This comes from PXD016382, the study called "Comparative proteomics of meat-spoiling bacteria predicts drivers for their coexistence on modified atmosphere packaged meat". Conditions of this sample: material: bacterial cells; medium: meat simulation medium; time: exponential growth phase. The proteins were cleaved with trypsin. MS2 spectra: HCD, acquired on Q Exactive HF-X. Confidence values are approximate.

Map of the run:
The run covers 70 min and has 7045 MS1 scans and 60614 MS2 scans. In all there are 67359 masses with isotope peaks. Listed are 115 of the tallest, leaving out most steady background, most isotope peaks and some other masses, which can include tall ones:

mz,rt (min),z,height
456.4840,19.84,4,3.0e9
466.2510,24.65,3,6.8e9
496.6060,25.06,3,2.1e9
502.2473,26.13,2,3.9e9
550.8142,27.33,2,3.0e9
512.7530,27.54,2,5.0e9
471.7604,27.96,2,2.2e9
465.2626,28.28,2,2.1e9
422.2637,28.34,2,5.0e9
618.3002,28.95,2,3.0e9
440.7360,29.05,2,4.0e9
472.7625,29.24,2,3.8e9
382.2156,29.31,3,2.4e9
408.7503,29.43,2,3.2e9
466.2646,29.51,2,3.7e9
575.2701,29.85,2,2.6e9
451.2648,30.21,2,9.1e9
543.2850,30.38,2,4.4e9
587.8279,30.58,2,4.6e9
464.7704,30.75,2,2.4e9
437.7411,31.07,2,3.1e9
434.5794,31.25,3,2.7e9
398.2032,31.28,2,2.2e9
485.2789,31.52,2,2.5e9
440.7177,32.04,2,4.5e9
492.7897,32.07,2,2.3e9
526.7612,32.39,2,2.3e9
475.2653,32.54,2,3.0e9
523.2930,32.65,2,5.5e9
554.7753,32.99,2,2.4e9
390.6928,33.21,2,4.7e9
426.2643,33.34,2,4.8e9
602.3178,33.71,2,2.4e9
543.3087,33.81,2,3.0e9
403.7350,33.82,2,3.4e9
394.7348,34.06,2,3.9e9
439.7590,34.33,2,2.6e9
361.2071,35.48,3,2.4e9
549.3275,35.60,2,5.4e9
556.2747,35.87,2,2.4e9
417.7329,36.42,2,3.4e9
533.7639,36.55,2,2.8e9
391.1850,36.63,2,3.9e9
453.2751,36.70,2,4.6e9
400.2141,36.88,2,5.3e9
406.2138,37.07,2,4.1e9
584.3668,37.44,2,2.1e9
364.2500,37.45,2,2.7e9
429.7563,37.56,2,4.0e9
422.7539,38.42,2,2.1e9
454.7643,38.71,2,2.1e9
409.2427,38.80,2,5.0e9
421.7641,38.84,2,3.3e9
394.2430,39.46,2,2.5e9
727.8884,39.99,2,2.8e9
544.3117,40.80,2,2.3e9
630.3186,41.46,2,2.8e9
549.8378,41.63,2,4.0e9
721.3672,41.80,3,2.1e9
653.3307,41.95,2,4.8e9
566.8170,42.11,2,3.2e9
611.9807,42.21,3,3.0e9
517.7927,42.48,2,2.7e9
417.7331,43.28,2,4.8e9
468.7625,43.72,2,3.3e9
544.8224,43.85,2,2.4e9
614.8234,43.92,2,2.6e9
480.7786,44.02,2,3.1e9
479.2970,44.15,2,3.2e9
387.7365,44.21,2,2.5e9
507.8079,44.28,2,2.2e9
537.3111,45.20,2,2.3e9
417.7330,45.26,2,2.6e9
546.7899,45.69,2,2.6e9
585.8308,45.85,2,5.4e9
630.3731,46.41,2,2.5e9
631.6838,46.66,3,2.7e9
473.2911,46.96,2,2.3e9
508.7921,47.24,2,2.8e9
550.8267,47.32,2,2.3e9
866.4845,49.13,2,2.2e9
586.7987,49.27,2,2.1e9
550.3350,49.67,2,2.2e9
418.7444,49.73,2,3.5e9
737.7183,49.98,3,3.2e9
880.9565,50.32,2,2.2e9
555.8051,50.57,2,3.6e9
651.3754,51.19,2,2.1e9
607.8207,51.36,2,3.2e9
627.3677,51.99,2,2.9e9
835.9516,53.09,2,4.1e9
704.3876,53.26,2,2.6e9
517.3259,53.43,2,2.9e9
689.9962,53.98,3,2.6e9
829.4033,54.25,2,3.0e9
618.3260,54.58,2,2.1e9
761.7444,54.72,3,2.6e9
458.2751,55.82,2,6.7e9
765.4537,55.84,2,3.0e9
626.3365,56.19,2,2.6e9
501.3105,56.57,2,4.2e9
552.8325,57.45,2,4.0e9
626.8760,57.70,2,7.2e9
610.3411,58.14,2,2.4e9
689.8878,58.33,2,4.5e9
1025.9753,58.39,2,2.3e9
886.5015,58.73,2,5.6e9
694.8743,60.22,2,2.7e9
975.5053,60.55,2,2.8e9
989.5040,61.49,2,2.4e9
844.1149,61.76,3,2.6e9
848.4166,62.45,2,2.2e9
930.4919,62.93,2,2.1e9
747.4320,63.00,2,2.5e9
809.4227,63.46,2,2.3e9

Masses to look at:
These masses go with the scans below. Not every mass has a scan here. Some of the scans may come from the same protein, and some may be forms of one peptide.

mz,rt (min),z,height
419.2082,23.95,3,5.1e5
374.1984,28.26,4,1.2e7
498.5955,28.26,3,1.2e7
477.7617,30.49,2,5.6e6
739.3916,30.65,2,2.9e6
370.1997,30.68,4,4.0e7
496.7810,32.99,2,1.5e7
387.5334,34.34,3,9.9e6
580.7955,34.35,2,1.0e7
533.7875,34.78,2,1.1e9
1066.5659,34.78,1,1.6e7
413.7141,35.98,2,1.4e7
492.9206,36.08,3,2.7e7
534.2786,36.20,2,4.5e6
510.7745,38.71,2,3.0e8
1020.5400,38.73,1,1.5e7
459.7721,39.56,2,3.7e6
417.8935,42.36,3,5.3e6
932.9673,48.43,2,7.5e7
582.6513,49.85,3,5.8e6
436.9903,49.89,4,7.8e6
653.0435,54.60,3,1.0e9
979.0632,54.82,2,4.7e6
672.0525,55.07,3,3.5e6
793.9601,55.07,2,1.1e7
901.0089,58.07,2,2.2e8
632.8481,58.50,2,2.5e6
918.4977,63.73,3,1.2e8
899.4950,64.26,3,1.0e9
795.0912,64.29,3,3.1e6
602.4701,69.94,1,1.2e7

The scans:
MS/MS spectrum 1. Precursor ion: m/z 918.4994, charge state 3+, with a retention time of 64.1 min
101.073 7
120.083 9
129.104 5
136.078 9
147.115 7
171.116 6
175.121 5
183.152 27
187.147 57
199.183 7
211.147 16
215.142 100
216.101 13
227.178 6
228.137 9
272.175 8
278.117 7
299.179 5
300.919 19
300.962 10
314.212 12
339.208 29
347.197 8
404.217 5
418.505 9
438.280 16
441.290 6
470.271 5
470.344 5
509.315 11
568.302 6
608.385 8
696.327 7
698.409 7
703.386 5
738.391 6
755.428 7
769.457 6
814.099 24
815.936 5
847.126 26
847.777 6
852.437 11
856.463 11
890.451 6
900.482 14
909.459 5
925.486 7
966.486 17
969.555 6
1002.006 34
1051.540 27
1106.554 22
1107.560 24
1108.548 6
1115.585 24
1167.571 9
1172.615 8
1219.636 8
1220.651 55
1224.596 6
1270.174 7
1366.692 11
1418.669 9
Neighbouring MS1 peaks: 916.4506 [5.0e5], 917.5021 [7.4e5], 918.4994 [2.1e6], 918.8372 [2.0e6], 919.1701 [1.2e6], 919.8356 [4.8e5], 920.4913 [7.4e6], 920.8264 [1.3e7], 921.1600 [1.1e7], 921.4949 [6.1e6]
Peptide call: TIVPIQVAVESVVGH(cam)PQFVSFDAEK (very low)
Source protein: Small ribosomal subunit protein uS4 (rpsD, A0A9Q3SW47), if the peptide is right
Peak identities: 215.142 b2, 187.147 a2, 1220.651 y22++, 1002.006 y18++, 339.208 int(PIQ), 183.152 int(PI-CO), 1051.540 y19++, 814.099 y22+++, 1115.585 y20++, 1106.554 y20-H2O++, 966.486 y17++, 211.147 int(PI), 314.212 b3, 509.315 int(PIQVA), 852.437 y15++, 1167.571 y10, 120.083 immonium F, 1418.669 y12, 228.137 int(QV), 608.385 int(PIQVAV), 347.197 y3, 1270.174 y23++, 147.115 y1, 696.327 y6, 101.073 immonium Q, 171.116 int(VA), 129.104 y1-H2O

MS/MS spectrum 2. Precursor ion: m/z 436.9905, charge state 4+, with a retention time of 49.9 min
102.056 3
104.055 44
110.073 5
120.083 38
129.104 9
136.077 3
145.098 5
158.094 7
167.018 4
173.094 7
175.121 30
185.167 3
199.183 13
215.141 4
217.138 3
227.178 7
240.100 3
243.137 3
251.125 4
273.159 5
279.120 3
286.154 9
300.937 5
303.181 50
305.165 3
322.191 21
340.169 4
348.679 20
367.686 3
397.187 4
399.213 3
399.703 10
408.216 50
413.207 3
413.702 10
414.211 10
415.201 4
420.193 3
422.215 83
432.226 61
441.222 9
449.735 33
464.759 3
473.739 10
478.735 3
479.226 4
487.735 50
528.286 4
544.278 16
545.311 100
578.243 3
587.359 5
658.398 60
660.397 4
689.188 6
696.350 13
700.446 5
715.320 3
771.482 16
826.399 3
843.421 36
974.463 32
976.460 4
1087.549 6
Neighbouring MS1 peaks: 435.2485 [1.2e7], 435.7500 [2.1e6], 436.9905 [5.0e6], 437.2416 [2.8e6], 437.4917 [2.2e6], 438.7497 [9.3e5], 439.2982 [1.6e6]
Peptide call: KGTHGTNFMILLEQR (very high)
Source protein: Small ribosomal subunit protein uS4 (rpsD, A0A9Q3SW47)
Peak identities: 545.311 y4, 422.215 b8++, 432.226 y3, 658.398 y5, 487.735 b9++, 303.181 y2, 104.055 immonium M, 120.083 immonium F, 843.421 b8, 974.463 b9, 175.121 y1, 348.679 b7++, 544.278 b10++, 771.482 y6, 696.350 b7, 199.183 int(IL-CO), 414.211 y3-H2O, 413.702 b8-NH3++, 286.154 y2-NH3, 158.094 y1-NH3, 227.178 int(IL), 1087.549 b10, 110.073 immonium H, 273.159 y4++, 251.125 int(FM-CO), 215.141 int(LE-CO), 340.169 b7-NH3++, 415.201 y3-NH3, 528.286 y4-NH3, 479.226 b9-NH3++, 397.187 int(THGT), 413.207 b8-H2O++, 420.193 int(GTNF), 243.137 int(LE), 478.735 b9-H2O++, 279.120 int(FM), 102.056 immonium E, 826.399 b8-NH3

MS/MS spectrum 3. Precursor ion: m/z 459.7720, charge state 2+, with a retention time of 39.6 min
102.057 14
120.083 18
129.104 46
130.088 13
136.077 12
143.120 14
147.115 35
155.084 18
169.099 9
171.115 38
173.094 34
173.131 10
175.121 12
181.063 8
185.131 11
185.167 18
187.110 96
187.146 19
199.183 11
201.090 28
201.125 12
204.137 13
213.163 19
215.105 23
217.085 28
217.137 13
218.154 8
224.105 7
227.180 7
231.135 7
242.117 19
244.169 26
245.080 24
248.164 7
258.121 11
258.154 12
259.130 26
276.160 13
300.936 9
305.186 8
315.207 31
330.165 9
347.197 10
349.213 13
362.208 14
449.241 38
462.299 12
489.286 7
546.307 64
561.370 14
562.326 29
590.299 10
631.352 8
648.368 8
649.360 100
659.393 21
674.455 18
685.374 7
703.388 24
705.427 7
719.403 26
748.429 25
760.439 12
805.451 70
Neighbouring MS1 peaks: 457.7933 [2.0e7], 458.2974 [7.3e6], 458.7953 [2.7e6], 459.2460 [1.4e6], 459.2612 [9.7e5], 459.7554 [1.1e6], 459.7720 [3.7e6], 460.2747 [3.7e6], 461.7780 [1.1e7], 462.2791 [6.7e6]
Peptide call: LGVSLSGTGK (very high)
Source protein: Small ribosomal subunit protein uS4 (rpsD, A0A9Q3SW47)
Peak identities: 649.360 y7, 187.110 y2-NH3, 805.451 y9, 129.104 y1-H2O, 171.115 b2, 449.241 y5, 147.115 y1, 562.326 y6, 748.429 y8, 362.208 y4, 143.120 a2, 130.088 y1-NH3, 204.137 y2, 631.352 y7-H2O, 305.186 y3

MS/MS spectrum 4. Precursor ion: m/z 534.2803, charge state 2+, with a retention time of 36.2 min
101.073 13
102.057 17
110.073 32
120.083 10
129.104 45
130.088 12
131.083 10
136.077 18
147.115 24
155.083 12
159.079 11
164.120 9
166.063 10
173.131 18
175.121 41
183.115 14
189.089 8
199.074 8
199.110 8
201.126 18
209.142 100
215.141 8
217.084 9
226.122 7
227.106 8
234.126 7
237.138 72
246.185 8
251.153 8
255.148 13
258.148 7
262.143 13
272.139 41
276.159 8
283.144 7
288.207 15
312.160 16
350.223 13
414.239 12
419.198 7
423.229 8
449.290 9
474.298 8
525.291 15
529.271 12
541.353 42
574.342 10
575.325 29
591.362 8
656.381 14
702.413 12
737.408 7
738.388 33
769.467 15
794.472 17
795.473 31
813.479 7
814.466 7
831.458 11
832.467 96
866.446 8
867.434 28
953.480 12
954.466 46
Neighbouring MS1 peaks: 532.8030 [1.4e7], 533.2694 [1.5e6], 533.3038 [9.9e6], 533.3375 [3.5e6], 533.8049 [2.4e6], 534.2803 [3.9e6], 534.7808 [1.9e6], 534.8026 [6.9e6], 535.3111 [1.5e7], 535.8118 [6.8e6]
Peptide call: ISEYGTQ(deam)LR (high)
Source protein: Small ribosomal subunit protein uS4 (rpsD, A0A9Q3SW47)
Peak identities: 954.466 y8, 175.121 y1, 738.388 y6, 575.325 y5, 867.434 y7, 136.077 immonium Y, 201.126 b2, 173.131 a2, 102.057 immonium E, 312.160 b3-H2O, 288.207 y2, 183.115 b2-H2O

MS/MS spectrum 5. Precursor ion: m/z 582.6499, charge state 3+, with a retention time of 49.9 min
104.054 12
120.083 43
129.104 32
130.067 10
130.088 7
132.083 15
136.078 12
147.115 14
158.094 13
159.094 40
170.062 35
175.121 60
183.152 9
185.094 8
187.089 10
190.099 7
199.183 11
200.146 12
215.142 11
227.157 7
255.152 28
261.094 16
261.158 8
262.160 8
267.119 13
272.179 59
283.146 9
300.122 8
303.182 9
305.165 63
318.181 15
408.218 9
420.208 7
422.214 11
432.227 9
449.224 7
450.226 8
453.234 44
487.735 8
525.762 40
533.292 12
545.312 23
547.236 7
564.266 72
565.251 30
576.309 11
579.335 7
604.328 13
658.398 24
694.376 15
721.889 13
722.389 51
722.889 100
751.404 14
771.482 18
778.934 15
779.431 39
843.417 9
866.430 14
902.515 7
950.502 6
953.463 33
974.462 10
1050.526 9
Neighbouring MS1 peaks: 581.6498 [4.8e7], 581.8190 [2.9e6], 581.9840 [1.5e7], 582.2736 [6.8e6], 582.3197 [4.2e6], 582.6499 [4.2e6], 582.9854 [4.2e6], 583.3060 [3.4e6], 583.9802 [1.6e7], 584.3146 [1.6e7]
Peptide call: KGTHGTNFMILLEQR via the M+1 peak (very high)
Source protein: Small ribosomal subunit protein uS4 (rpsD, A0A9Q3SW47)
Peak identities: 175.121 y1, 722.389 b13++ isotope, 120.083 immonium F, 658.398 y5, 545.312 y4, 771.482 y6, 158.094 y1-NH3, 721.889 b13++, 104.054 immonium M, 422.214 b8++, 576.309 prec-H2O+++, 974.462 b9, 843.417 b8, 283.146 b6-NH3++, 432.227 y3, 303.182 y2, 487.735 b9++, 902.515 y7

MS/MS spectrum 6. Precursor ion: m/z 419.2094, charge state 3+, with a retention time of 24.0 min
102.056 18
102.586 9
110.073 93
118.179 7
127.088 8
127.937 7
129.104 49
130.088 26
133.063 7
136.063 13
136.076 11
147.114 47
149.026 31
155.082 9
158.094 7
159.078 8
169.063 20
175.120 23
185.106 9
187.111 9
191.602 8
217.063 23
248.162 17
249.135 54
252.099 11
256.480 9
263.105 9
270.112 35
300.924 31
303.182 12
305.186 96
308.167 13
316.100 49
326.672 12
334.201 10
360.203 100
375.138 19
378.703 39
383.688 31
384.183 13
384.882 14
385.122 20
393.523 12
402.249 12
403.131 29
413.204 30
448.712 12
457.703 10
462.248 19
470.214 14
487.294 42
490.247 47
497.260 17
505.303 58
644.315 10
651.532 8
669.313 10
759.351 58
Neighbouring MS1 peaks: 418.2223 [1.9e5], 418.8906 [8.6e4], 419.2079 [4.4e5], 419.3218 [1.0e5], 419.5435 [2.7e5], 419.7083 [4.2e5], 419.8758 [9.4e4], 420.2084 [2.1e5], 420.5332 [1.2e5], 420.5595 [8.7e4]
Peptide call: (fo)-RAYAPGDHGAGR (moderate)
Source protein: Small ribosomal subunit protein uS4 (rpsD, A0A9Q3SW47), if the peptide is right
Peak identities: 360.203 y4, 110.073 immonium H, 759.351 b7, 249.135 y5++, 490.247 b4, 270.112 int(PGD), 383.688 y8++, 413.204 prec-H2O+++, 175.120 y1, 462.248 a4, 497.260 y5, 448.712 b8++, 303.182 y3, 136.076 immonium Y, 669.313 y7, 644.315 b6, 185.106 b1, 158.094 y1-NH3

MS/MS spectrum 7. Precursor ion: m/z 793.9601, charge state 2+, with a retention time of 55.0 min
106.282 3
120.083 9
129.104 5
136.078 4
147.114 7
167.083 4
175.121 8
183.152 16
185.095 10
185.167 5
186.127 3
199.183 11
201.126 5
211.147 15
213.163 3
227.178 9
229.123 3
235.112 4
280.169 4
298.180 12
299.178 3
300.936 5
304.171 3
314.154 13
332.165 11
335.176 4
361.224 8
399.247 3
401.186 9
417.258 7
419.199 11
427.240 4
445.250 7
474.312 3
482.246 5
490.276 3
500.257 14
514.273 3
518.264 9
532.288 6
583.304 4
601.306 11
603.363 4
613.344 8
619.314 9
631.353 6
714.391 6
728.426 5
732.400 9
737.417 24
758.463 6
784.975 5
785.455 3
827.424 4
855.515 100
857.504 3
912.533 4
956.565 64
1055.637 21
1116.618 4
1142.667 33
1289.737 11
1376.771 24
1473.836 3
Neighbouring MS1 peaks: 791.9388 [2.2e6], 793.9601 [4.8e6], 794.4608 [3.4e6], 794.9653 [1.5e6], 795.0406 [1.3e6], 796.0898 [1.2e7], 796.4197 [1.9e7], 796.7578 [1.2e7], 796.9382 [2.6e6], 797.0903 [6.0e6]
Peptide call: IPSFSVTPGQVISVR (very high)
Source protein: Small ribosomal subunit protein uS4 (rpsD, A0A9Q3SW47)
Peak identities: 855.515 y8, 956.565 y9, 1142.667 y11, 1376.771 y13, 737.417 y14++, 1055.637 y10, 183.152 a2, 211.147 b2, 314.154 int(PSF-H2O), 298.180 b3, 1289.737 y12, 419.199 int(PSFS), 332.165 int(PSF), 185.095 int(PS), 120.083 immonium F, 518.264 int(PSFSV), 732.400 b7, 619.314 int(PSFSVT), 175.121 y1, 613.344 b6-H2O, 361.224 y3, 417.258 a4, 445.250 b4, 532.288 b5, 714.391 b7-H2O, 631.353 b6, 758.463 y7, 185.167 int(VI-CO), 201.126 int(VT), 280.169 b3-H2O, 167.083 int(PS-H2O), 427.240 b4-H2O, 235.112 int(SF), 514.273 b5-H2O, 1473.836 y14, 213.163 int(VI), 474.312 y4

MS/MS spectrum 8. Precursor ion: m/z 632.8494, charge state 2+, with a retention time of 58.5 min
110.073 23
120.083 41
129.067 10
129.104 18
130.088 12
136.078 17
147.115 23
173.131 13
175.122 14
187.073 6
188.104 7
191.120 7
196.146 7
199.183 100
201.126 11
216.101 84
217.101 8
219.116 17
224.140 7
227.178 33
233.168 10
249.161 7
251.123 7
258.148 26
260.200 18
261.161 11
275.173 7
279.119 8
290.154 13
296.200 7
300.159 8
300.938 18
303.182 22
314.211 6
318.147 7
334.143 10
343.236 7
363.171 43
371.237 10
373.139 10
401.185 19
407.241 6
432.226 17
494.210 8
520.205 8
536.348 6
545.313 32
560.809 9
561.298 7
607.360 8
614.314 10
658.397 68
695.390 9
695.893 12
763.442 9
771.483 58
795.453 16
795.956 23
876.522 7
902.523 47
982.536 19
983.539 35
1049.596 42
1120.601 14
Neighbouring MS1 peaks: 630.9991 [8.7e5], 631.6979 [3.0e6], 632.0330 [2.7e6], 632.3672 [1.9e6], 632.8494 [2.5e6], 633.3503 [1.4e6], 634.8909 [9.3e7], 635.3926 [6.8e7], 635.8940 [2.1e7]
Compared with scan 2, this peptide measures about 480.25 Da lighter. Shared peaks include that scan's y1, y2, y3, y4, y5 and y6. Shifted by that mass: that scan's b7 to 216.101 (b2 here), b8 to 363.171 (b3 here), b9 to 494.210 (b4 here).
Peptide call: TNFMILLEQR (very high)
Source protein: Small ribosomal subunit protein uS4 (rpsD, A0A9Q3SW47)
Peak identities: 216.101 b2, 658.397 y5, 771.483 y6, 902.523 y7, 363.171 b3, 1049.596 y8, 120.083 immonium F, 545.313 y4, 303.182 y2, 432.226 y3, 175.122 y1, 494.210 b4, 188.104 a2

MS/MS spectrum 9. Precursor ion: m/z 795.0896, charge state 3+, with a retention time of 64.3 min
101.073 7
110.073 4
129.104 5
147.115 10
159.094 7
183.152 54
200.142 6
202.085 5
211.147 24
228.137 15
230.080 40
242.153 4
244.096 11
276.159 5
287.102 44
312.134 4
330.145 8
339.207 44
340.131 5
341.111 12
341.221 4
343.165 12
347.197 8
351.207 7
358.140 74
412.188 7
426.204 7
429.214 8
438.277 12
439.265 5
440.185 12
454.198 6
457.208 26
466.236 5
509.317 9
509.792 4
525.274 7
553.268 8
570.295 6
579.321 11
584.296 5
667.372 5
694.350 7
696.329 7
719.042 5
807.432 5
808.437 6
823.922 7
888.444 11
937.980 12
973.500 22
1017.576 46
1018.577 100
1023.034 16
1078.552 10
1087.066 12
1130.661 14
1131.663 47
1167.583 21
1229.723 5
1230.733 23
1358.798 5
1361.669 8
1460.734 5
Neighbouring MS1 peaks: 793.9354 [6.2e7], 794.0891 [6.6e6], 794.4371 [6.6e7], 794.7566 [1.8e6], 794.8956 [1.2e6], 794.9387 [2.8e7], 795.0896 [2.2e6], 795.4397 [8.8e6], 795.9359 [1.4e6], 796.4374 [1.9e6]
Peptide call: PIQVAVESVVGHPQFVSFDAEK (very high)
Source protein: Small ribosomal subunit protein uS4 (rpsD, A0A9Q3SW47)
Peak identities: 183.152 a2, 339.207 b3, 211.147 b2, 973.500 y18++, 1167.583 y10, 1023.034 y19++, 438.277 b4, 1087.066 y20++, 937.980 y17++, 888.444 y16++, 147.115 y1, 1078.552 y20-NH3++, 509.317 b5, 347.197 y3, 1361.669 y12, 101.073 immonium Q, 696.329 y6, 823.922 y15++, 807.432 b8-NH3, 129.104 y1-H2O, 584.296 y10++, 276.159 y2, 1460.734 y13, 110.073 immonium H, 341.221 int(IQV)

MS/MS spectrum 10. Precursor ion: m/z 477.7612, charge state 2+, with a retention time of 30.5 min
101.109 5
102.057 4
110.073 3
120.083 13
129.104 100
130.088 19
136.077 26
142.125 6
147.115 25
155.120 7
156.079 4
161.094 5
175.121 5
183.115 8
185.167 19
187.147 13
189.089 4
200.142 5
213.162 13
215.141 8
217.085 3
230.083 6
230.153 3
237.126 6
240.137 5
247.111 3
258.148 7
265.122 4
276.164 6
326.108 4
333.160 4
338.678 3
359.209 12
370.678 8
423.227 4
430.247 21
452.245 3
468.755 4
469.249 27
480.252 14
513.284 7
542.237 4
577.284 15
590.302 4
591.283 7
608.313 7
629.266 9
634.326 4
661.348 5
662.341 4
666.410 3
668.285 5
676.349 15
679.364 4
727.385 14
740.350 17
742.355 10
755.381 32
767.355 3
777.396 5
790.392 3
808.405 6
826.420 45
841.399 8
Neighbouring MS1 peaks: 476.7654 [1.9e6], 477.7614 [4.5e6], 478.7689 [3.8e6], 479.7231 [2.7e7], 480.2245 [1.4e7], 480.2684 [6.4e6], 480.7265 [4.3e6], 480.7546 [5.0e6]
Peptide call: KAFQGFEK (very high)
Source protein: MerR family transcriptional regulator (KIJ12_04715, A0A9Q3XTA1)
Peak identities: 129.104 y1-H2O, 826.420 y7, 755.381 y6, 469.249 prec-NH3++, 147.115 y1, 130.088 y1-NH3, 480.252 y4, 120.083 immonium F, 183.115 b2-NH3, 258.148 y2-H2O, 591.283 y5-NH3, 608.313 y5, 808.405 b7, 101.109 a1, 200.142 b2, 661.348 b6-H2O, 679.364 b6, 662.341 b6-NH3, 102.057 immonium E, 333.160 int(FQG), 468.755 prec-H2O++, 423.227 y3, 590.302 y5-H2O, 790.392 b7-H2O
Apparently also in the isolation window: LTYM(ox)APSR [z=2] - 175.121 y1, 215.141 b2, 359.209 y3, 430.247 y4, 577.284 y5, 740.350 y6, 841.399 y7

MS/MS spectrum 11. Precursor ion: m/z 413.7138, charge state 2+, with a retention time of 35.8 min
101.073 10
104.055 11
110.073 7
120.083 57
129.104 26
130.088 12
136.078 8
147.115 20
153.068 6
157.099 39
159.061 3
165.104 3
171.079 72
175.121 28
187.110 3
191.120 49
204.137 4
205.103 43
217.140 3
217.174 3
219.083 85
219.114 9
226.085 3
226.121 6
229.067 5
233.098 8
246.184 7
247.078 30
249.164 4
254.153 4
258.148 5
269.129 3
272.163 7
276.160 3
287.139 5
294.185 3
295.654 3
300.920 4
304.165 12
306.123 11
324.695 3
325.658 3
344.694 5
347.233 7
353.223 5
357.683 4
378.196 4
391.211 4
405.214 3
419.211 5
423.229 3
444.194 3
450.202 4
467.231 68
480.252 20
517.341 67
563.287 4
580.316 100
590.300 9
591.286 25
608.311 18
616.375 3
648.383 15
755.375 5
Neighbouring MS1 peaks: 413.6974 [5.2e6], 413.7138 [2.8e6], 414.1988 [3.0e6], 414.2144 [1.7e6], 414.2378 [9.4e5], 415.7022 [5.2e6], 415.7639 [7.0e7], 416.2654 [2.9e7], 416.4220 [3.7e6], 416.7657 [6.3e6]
Compared with scan 10, this peptide measures about 128.09 Da lighter. The peaks in common include that scan's y1, y3, y4, y5 and y6.
Peptide call: AFQGFEK (very high)
Source protein: MerR family transcriptional regulator (KIJ12_04715, A0A9Q3XTA1)
Peak identities: 120.083 immonium F, 191.120 a2, 129.104 y1-H2O, 591.286 y5-NH3, 480.252 y4, 147.115 y1, 608.311 y5, 130.088 y1-NH3, 101.073 immonium Q, 219.114 b2, 590.300 y5-H2O, 258.148 y2-H2O, 755.375 y6, 378.196 y6++, 276.160 y2, 295.654 y5-H2O++, 405.214 y3-H2O, 423.229 y3

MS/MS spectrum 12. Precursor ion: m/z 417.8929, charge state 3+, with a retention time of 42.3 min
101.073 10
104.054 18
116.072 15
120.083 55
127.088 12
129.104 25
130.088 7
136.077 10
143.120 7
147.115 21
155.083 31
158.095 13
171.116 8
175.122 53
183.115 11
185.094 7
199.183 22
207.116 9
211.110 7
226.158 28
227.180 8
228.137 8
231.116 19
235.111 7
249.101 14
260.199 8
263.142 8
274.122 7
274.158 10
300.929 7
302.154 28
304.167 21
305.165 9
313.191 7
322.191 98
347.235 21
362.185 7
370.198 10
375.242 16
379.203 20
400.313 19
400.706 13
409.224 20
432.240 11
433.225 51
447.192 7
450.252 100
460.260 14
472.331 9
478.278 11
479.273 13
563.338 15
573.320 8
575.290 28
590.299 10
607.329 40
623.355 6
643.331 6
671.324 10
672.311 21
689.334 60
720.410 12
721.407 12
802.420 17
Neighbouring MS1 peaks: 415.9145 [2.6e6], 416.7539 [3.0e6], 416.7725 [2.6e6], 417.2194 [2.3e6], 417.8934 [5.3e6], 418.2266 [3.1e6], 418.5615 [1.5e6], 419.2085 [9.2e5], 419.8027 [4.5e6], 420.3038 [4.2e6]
Peptide call: KPSFDNLQFR (very high)
Source protein: MerR family transcriptional regulator (KIJ12_04715, A0A9Q3XTA1)
Peak identities: 450.252 y3, 322.191 y2, 689.334 b6, 120.083 immonium F, 175.122 y1, 433.225 y3-NH3, 575.290 b5, 226.158 b2, 672.311 b6-NH3, 802.420 b7, 563.338 y4, 460.260 b4, 158.095 y1-NH3, 432.240 y3-H2O, 671.324 b6-H2O, 101.073 immonium Q, 305.165 y2-NH3, 207.116 int(SF-CO), 228.137 int(NL), 313.191 b3, 185.094 int(PS), 447.192 int(PSFD), 235.111 int(SF)

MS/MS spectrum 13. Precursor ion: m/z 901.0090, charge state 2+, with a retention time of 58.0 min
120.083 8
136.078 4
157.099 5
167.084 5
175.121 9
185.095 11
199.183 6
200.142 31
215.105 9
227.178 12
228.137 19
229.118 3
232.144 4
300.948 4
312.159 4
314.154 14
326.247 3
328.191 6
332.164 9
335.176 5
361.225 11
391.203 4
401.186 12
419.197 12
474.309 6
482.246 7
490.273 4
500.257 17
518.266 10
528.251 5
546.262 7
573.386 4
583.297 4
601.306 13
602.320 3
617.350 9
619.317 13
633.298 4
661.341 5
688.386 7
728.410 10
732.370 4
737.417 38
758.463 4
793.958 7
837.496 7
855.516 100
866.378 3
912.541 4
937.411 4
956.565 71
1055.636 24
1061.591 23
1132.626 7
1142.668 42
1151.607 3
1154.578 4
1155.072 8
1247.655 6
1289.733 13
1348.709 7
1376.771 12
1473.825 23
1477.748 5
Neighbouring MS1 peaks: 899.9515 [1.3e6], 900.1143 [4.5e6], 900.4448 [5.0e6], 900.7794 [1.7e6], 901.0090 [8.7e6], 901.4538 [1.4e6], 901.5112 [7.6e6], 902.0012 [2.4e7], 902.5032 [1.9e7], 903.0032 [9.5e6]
Relative to scan 7, this peptide measures about 214.10 Da heavier. The peaks in common include scan 7's y8, y9, y10, y11, y12, y13, y14 and y14++.
Peptide call: VDIPSFSVTPGQVISVR (very high)
Source protein: Small ribosomal subunit protein uS4 (rpsD, A0A9Q3SW47)
Peak identities: 855.516 y8, 956.565 y9, 1142.668 y11, 737.417 y14++, 200.142 int(QV-CO), 1055.636 y10, 1473.825 y14, 228.137 int(QV), 314.154 int(PSF-H2O), 619.317 int(PSFSVT), 1289.733 y12, 419.197 int(PSFS), 1376.771 y13, 185.095 int(PS), 361.225 y3, 518.266 int(PSFSV), 728.410 y14-H2O++, 215.105 b2, 332.164 int(PSF), 175.121 y1, 120.083 immonium F, 793.958 y15++, 328.191 b3, 474.309 y4, 167.084 int(PS-H2O), 157.099 int(PS-CO), 758.463 y7

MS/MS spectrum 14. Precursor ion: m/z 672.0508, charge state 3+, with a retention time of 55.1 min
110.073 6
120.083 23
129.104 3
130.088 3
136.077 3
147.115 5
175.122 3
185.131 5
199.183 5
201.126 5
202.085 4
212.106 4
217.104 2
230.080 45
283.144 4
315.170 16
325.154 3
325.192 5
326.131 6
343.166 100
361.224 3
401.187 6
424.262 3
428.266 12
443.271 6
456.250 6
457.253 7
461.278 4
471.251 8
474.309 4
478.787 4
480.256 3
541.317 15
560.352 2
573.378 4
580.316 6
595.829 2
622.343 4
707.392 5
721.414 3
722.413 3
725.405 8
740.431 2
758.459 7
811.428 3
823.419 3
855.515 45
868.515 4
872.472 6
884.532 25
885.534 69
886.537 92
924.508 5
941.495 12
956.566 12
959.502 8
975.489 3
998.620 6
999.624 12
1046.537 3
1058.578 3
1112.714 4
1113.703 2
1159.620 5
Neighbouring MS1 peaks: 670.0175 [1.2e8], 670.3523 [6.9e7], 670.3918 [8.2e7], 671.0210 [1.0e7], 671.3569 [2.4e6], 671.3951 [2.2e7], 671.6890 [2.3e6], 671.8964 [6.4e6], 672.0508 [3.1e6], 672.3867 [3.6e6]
Peptide call: (cam)-RVDIPSFSVTPGQVISVR (very low) / RVD(cam)IPSFSVTPGQVISVR (very low)
Source protein: Small ribosomal subunit protein uS4 (rpsD, A0A9Q3SW47), if the peptide is right
Peak identities, taking the likeliest candidate: 855.515 y8, 120.083 immonium F, 541.317 b4, 428.266 y8++, 956.566 y9, 941.495 b8-H2O, 959.502 b8, 725.405 b6, 471.251 b8-H2O++, 758.459 y7, 580.316 b10++, 872.472 b7, 707.392 b6-H2O, 1159.620 b10, 478.787 y9++, 283.144 int(PGQ), 573.378 y5, 474.309 y4, 361.224 y3, 175.122 y1, 1058.578 b9, 480.256 b8++

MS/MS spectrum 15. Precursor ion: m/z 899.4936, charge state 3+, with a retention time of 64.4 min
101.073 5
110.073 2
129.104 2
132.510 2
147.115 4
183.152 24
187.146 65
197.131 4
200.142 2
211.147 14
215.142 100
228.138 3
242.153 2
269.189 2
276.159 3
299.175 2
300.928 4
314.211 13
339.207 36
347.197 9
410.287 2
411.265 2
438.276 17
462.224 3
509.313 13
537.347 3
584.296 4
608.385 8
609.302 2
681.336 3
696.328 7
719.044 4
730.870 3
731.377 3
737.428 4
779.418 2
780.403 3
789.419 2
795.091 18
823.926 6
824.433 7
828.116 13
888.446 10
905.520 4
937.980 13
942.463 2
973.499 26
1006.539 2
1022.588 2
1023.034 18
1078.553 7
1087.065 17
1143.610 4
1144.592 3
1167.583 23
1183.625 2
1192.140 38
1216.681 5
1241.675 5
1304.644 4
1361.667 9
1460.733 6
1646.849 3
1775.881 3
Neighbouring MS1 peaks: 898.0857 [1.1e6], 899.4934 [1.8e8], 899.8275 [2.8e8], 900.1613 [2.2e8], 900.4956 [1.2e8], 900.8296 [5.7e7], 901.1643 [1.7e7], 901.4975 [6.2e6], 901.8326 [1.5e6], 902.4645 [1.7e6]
Compared with scan 9, this peptide measures about 313.21 Da heavier. The peaks in common include that scan's y12, y13, y15++, y16++, y17++, y18++, y19++ and y20++.
Peptide call: TIVPIQVAVESVVGHPQFVSFDAEK (very high)
Source protein: Small ribosomal subunit protein uS4 (rpsD, A0A9Q3SW47)
Peak identities: 215.142 b2, 187.146 a2, 1192.140 y22++, 339.207 int(PIQ), 973.499 y18++, 183.152 int(PI-CO), 1167.583 y10, 795.091 y22+++, 1023.034 y19++, 1087.065 y20++, 438.276 int(VPIQ), 211.147 int(PI), 937.980 y17++, 314.211 b3, 828.116 y23+++, 509.313 int(PIQVA), 888.446 y16++, 1361.667 y12, 347.197 y3, 608.385 int(PIQVAV), 696.328 y6, 824.433 y15++ isotope, 1078.553 y20-NH3++, 1460.733 y13, 823.926 y15++, 1241.675 y23++, 101.073 immonium Q, 1143.610 y21++, 1304.644 y11, 147.115 y1, 584.296 y10++, 197.131 b2-H2O, 462.224 y4, 228.138 int(QV), 681.336 y12++, 1646.849 y15, 276.159 y2, 780.403 y14++, 731.377 y13++ isotope, 1775.881 y16, 730.870 y13++, 242.153 int(IQ), 609.302 y5, 1183.625 y22-NH3++, 411.265 b4, 942.463 y8, 299.175 int(QVA), 129.104 y1-H2O, 110.073 immonium H, 200.142 int(QV-CO)

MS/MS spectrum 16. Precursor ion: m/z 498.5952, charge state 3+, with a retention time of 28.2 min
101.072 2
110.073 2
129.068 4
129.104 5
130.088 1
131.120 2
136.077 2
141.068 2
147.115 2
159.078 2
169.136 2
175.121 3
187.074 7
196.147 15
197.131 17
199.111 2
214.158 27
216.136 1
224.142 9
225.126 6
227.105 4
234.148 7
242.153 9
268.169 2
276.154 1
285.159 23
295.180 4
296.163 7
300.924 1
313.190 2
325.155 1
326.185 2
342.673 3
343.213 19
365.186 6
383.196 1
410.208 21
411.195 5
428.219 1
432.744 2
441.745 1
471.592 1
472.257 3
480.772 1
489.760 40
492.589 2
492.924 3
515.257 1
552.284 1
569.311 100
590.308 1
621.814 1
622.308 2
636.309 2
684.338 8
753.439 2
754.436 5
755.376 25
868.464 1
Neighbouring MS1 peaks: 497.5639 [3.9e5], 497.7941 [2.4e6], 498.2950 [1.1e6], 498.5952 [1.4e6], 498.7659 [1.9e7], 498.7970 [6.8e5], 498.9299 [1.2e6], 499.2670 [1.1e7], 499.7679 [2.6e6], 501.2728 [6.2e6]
Peptide call: QLVNHGHIM(ox)VDSK (high)
Source protein: Small ribosomal subunit protein uS4 (rpsD, A0A9Q3SW47)
Peak identities: 214.158 a2, 224.142 b2-H2O, 242.153 b2, 234.148 y2, 225.126 b2-NH3, 129.104 y1-H2O, 622.308 b11-NH3++, 147.115 y1, 101.072 a1, 492.589 prec-H2O+++, 110.073 immonium H, 515.257 b9-NH3++, 130.088 y1-NH3, 621.814 b11-H2O++, 216.136 y2-H2O

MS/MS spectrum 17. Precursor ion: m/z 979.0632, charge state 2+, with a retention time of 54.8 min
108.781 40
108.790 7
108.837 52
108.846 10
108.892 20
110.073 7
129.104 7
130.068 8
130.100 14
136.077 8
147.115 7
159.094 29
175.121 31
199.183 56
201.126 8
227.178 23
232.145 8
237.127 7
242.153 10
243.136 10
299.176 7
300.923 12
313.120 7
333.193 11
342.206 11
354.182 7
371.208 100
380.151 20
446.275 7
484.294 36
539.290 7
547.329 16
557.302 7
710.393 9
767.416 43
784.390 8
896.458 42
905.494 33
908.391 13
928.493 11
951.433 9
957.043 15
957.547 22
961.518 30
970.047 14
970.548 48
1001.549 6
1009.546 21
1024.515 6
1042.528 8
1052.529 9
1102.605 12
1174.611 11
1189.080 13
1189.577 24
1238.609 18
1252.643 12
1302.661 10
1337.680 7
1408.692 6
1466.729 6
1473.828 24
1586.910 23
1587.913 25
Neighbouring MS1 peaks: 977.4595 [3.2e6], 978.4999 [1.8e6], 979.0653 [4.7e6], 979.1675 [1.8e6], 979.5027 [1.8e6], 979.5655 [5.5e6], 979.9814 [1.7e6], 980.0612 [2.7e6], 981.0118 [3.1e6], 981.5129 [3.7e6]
Against scan 13, the neutral mass is about 156.11 Da heavier. The peaks in common include scan 13's y1 and y14. Shifted by that mass: that scan's b2 to 371.208 (b3 here), b3 to 484.294 (b4 here).
Peptide call: RVDIPSFSVTPGQVISVR (high)
Source protein: Small ribosomal subunit protein uS4 (rpsD, A0A9Q3SW47)
Peak identities: 371.208 b3, 970.548 prec-NH3++, 484.294 b4, 175.121 y1, 1587.913 y15 isotope, 1473.828 y14, 1586.910 y15, 970.047 prec-H2O++, 1102.605 b10, 354.182 b3-NH3, 1001.549 b9

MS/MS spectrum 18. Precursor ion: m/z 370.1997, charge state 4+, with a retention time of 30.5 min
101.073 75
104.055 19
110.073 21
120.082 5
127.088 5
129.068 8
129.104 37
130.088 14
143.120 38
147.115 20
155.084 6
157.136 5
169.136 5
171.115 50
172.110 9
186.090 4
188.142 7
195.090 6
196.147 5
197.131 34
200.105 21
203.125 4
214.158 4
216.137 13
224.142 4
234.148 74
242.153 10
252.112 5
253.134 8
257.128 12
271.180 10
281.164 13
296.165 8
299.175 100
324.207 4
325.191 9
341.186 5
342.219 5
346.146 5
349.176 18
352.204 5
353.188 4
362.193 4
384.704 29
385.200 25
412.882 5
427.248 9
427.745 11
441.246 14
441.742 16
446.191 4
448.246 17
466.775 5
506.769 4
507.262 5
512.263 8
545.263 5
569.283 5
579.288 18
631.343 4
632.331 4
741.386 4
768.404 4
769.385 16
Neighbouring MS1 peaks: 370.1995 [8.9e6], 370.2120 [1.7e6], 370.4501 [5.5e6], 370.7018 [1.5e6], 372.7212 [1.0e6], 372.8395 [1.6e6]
Against scan 16, this peptide measures about 15.99 Da lighter. The peaks in common include that scan's b2, y1 and y2.
Peptide call: QLVNHGHIMVDSK (very high)
Source protein: Small ribosomal subunit protein uS4 (rpsD, A0A9Q3SW47)
Peak identities: 101.073 a1, 234.148 y2, 129.104 y1-H2O, 384.704 b7-H2O++, 385.200 b7-NH3++, 110.073 immonium H, 147.115 y1, 104.055 immonium M, 579.288 y5, 349.176 y3, 448.246 y4, 441.742 b8-NH3++, 769.385 b7-NH3, 441.246 b8-H2O++, 130.088 y1-NH3, 216.137 y2-H2O, 242.153 b2, 512.263 y9++, 195.090 int(HG), 412.882 y11+++, 507.262 b9-NH3++, 252.112 int(NH), 346.146 int(MVD), 569.283 y10++, 631.343 b6-H2O, 214.158 a2, 506.769 b9-H2O++, 768.404 b7-H2O, 224.142 b2-H2O

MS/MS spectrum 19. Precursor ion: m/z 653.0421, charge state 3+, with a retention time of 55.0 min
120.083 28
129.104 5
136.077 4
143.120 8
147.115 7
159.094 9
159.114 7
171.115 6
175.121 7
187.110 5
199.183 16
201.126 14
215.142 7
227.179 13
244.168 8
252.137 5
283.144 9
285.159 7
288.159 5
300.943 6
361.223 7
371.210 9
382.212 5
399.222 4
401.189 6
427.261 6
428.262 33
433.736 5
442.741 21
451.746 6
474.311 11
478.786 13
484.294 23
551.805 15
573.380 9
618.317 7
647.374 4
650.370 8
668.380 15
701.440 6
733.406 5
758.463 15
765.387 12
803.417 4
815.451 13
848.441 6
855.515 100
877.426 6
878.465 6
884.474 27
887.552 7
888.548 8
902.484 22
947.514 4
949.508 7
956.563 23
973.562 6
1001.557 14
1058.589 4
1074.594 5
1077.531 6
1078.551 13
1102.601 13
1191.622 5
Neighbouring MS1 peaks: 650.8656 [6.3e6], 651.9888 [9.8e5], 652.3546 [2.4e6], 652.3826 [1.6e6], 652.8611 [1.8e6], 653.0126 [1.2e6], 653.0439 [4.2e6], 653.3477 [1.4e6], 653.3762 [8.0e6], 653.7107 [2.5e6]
Same neutral mass as scan 17, at another charge and at about the same time. Shared peaks include scan 17's b3, b4, b9, b10 and y1.
Peptide call: RVDIPSFSVTPGQVISVR (very high)
Source protein: Small ribosomal subunit protein uS4 (rpsD, A0A9Q3SW47)
Peak identities: 855.515 y8, 428.262 y8++, 120.083 immonium F, 884.474 b8-H2O, 956.563 y9, 484.294 b4, 902.484 b8, 442.741 b8-H2O++, 668.380 b6, 758.463 y7, 551.805 b10++, 1001.557 b9, 201.126 int(VT), 478.786 y9++, 1102.601 b10, 815.451 b7, 474.311 y4, 371.210 b3, 573.380 y5, 283.144 int(PGQ), 650.370 b6-H2O, 159.114 int(SV-CO), 175.121 y1, 285.159 int(GQV), 361.223 y3, 451.746 b8++, 701.440 y6, 973.562 a9, 288.159 int(SVT), 187.110 int(SV), 733.406 b14-H2O++, 382.212 int(PGQV), 399.222 b7-H2O++

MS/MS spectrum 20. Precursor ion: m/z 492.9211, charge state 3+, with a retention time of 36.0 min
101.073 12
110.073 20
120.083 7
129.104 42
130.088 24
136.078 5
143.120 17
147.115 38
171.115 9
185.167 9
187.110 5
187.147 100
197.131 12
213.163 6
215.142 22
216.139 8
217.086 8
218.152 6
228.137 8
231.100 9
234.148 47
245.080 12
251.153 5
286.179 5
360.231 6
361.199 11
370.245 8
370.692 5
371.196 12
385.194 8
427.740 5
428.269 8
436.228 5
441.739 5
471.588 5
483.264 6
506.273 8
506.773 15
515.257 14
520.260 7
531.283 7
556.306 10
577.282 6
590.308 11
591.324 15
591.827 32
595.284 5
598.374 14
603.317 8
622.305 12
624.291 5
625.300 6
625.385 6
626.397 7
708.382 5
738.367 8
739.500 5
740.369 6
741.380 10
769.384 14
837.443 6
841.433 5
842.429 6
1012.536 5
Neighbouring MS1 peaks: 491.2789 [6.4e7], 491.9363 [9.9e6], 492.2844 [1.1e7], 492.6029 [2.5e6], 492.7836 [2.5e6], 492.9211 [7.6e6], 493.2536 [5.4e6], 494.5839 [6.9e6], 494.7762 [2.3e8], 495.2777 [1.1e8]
Peptide call: (pyro)-QLVNHGHIM(ox)VDSK (very high)
Source protein: Small ribosomal subunit protein uS4 (rpsD, A0A9Q3SW47)
Peak identities: 234.148 y2, 129.104 y1-H2O, 147.115 y1, 130.088 y1-NH3, 110.073 immonium H, 769.384 b7, 515.257 b9++, 622.305 b11++, 197.131 a2, 101.073 immonium Q, 216.139 y2-H2O, 385.194 b7++, 531.283 y5-CH4SO, 520.260 y9++, 577.282 y10++, 441.739 b8++, 471.588 prec-CH4SO+++, 595.284 y5

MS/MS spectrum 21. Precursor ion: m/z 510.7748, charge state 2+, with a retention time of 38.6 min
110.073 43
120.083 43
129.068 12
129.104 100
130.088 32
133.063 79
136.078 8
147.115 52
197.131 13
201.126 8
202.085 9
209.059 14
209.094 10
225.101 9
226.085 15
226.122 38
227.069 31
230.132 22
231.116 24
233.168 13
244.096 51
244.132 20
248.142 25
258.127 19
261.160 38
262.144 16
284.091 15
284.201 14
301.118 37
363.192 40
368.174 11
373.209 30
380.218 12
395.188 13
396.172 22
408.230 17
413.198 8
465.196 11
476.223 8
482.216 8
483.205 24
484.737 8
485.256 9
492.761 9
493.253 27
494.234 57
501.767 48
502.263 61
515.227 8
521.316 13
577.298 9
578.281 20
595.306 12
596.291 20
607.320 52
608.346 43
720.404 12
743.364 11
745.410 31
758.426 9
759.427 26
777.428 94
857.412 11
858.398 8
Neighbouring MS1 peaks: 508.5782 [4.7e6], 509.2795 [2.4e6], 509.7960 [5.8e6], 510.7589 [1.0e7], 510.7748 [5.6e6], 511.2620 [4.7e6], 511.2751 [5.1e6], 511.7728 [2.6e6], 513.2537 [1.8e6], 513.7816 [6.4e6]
Peptide call: QFHSLFNK (very high)
Source protein: Small ribosomal subunit protein uS4 (rpsD, A0A9Q3SW47)
Peak identities: 129.104 y1-H2O, 502.263 prec-NH3++, 147.115 y1, 501.767 prec-H2O++, 110.073 immonium H, 120.083 immonium F, 608.346 y5, 261.160 y2, 130.088 y1-NH3, 745.410 y6, 373.209 y6++, 248.142 a2, 483.205 b4-NH3, 396.172 b3-NH3, 596.291 b5-NH3, 244.132 y2-NH3, 258.127 b2-H2O, 408.230 y3, 395.188 b3-H2O, 521.316 y4, 595.306 b5-H2O, 857.412 b7-NH3, 743.364 b6-NH3, 485.256 int(FHSL), 482.216 b4-H2O, 413.198 b3
Apparently also in the isolation window: DQGLIMTDK [z=2] - 244.096 b2, 262.144 y2, 301.118 b3, 363.192 y3, 494.234 y4, 607.320 y5, 720.404 y6, 777.428 y7

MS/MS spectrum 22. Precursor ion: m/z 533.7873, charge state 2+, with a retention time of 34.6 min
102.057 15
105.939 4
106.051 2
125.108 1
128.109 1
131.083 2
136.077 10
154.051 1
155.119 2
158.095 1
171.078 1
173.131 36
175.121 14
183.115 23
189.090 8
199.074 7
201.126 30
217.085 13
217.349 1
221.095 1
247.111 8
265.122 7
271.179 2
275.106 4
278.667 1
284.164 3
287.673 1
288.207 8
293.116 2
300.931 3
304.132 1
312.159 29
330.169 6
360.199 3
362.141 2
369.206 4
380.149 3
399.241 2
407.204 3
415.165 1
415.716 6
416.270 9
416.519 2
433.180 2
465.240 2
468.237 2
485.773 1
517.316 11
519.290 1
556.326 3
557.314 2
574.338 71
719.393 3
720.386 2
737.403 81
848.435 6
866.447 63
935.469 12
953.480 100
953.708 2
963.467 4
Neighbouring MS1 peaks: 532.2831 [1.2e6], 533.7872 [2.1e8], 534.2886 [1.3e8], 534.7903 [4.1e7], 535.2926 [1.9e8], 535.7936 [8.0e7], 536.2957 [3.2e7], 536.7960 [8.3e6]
Against scan 4, this peptide measures about 0.99 Da lighter. The peaks in common include that scan's b2, y1 and y2. Moved by the same mass: scan 4's y5 to 574.338, y6 to 737.403, y7 to 866.447, y8 to 953.480.
Peptide call: ISEYGTQLR (very high)
Source protein: Small ribosomal subunit protein uS4 (rpsD, A0A9Q3SW47)
Peak identities: 953.480 y8, 737.403 y6, 574.338 y5, 866.447 y7, 173.131 a2, 201.126 b2, 312.159 b3-H2O, 183.115 b2-H2O, 102.057 immonium E, 175.121 y1, 217.085 int(SE), 935.469 y8-H2O, 517.316 y4, 136.077 immonium Y, 416.270 y3, 189.090 int(SE-CO), 288.207 y2, 265.122 int(EY-CO), 199.074 int(SE-H2O), 848.435 y7-H2O, 330.169 b3, 275.106 int(EY-H2O), 369.206 y6++, 380.149 int(SEY), 556.326 y5-H2O, 719.393 y6-H2O, 360.199 y6-H2O++, 399.241 y3-NH3, 557.314 y5-NH3, 271.179 y2-NH3, 468.237 y8-H2O++, 293.116 int(EY), 362.141 int(SEY-H2O), 158.095 y1-NH3, 278.667 y5-H2O++, 287.673 y5++, 221.095 int(YG)

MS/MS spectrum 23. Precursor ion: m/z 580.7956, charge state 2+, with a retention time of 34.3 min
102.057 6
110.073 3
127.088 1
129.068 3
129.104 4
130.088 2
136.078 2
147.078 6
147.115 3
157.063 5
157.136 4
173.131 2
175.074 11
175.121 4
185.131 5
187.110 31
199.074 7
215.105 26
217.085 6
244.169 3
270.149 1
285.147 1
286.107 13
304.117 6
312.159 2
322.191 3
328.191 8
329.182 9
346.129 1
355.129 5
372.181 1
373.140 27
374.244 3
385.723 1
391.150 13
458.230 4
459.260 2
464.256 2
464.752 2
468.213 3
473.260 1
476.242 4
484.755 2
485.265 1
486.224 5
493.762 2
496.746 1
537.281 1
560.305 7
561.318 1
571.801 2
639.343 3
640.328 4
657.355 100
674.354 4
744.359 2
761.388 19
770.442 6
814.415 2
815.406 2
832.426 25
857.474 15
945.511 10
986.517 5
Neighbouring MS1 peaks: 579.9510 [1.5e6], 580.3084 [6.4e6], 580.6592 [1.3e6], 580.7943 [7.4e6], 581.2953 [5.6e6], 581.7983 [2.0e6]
Peptide call: SSESIPTHFR (very high)
Source protein: MerR family transcriptional regulator (KIJ12_04715, A0A9Q3XTA1)
Peak identities: 657.355 y5, 373.140 b4-H2O, 857.474 y7, 286.107 b3-H2O, 391.150 b4, 175.074 b2, 329.182 y5++, 199.074 int(SE-H2O), 560.305 y4, 770.442 y6, 102.057 immonium E, 304.117 b3, 147.078 a2, 217.085 int(SE), 157.063 b2-H2O, 986.517 y8, 486.224 b5-H2O, 640.328 y5-NH3, 175.121 y1, 110.073 immonium H, 639.343 y5-H2O, 322.191 y2, 484.755 y8-H2O++, 493.762 y8++, 537.281 y9++, 385.723 y6++

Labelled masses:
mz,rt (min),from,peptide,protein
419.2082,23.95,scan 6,(fo)-RAYAPGDHGAGR (uncertain),"rpsD, if the peptide is right"
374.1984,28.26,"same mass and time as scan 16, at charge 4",QLVNHGHIM(ox)VDSK,rpsD
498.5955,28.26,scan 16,QLVNHGHIM(ox)VDSK,rpsD
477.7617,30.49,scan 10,KAFQGFEK,MerR family transcriptional regulator (A0A9Q3XTA1)
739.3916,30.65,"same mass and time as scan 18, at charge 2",QLVNHGHIMVDSK,rpsD
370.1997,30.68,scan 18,QLVNHGHIMVDSK,rpsD
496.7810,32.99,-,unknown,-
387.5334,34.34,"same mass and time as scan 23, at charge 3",SSESIPTHFR,MerR family transcriptional regulator (A0A9Q3XTA1)
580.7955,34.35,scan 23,SSESIPTHFR,MerR family transcriptional regulator (A0A9Q3XTA1)
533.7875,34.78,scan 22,ISEYGTQLR,rpsD
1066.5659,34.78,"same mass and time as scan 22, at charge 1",ISEYGTQLR,rpsD
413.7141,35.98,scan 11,AFQGFEK,MerR family transcriptional regulator (A0A9Q3XTA1)
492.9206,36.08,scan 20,(pyro)-QLVNHGHIM(ox)VDSK,rpsD
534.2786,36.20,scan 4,ISEYGTQ(deam)LR,rpsD
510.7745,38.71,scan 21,QFHSLFNK,rpsD
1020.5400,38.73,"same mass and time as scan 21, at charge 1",QFHSLFNK,rpsD
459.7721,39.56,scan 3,LGVSLSGTGK,rpsD
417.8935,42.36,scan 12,KPSFDNLQFR,MerR family transcriptional regulator (A0A9Q3XTA1)
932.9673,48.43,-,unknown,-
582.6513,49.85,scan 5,KGTHGTNFMILLEQR via the M+1 peak,rpsD
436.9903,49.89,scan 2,KGTHGTNFMILLEQR,rpsD
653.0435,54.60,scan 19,RVDIPSFSVTPGQVISVR,rpsD
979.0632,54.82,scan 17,RVDIPSFSVTPGQVISVR,rpsD
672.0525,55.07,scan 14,(cam)-RVDIPSFSVTPGQVISVR (only a guess),"rpsD, if the peptide is right"
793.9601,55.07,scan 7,IPSFSVTPGQVISVR,rpsD
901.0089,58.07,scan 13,VDIPSFSVTPGQVISVR,rpsD
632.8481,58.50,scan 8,TNFMILLEQR,rpsD
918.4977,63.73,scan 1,TIVPIQVAVESVVGH(cam)PQFVSFDAEK (only a guess),"rpsD, if the peptide is right"
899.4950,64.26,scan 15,TIVPIQVAVESVVGHPQFVSFDAEK,rpsD
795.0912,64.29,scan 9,PIQVAVESVVGHPQFVSFDAEK,rpsD
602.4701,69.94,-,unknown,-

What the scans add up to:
- Scans 2, 3, 4, 5, 7, 8, 9, 13, 15, 16, 17, 18, 19, 20, 21 and 22: 11 peptides of Small ribosomal subunit protein uS4 (rpsD, A0A9Q3SW47). These scans cover residues 15-24, 44-52, 67-74, 80-94, 113-143 and 148-172 of its 203 residues. Scans 1, 6 and 14 may belong here too.
- Scans 10, 11, 12 and 23: 4 peptides of MerR family transcriptional regulator (KIJ12_04715, A0A9Q3XTA1). These scans cover residues 2-11, 15-24 and 106-113 of its 158 residues.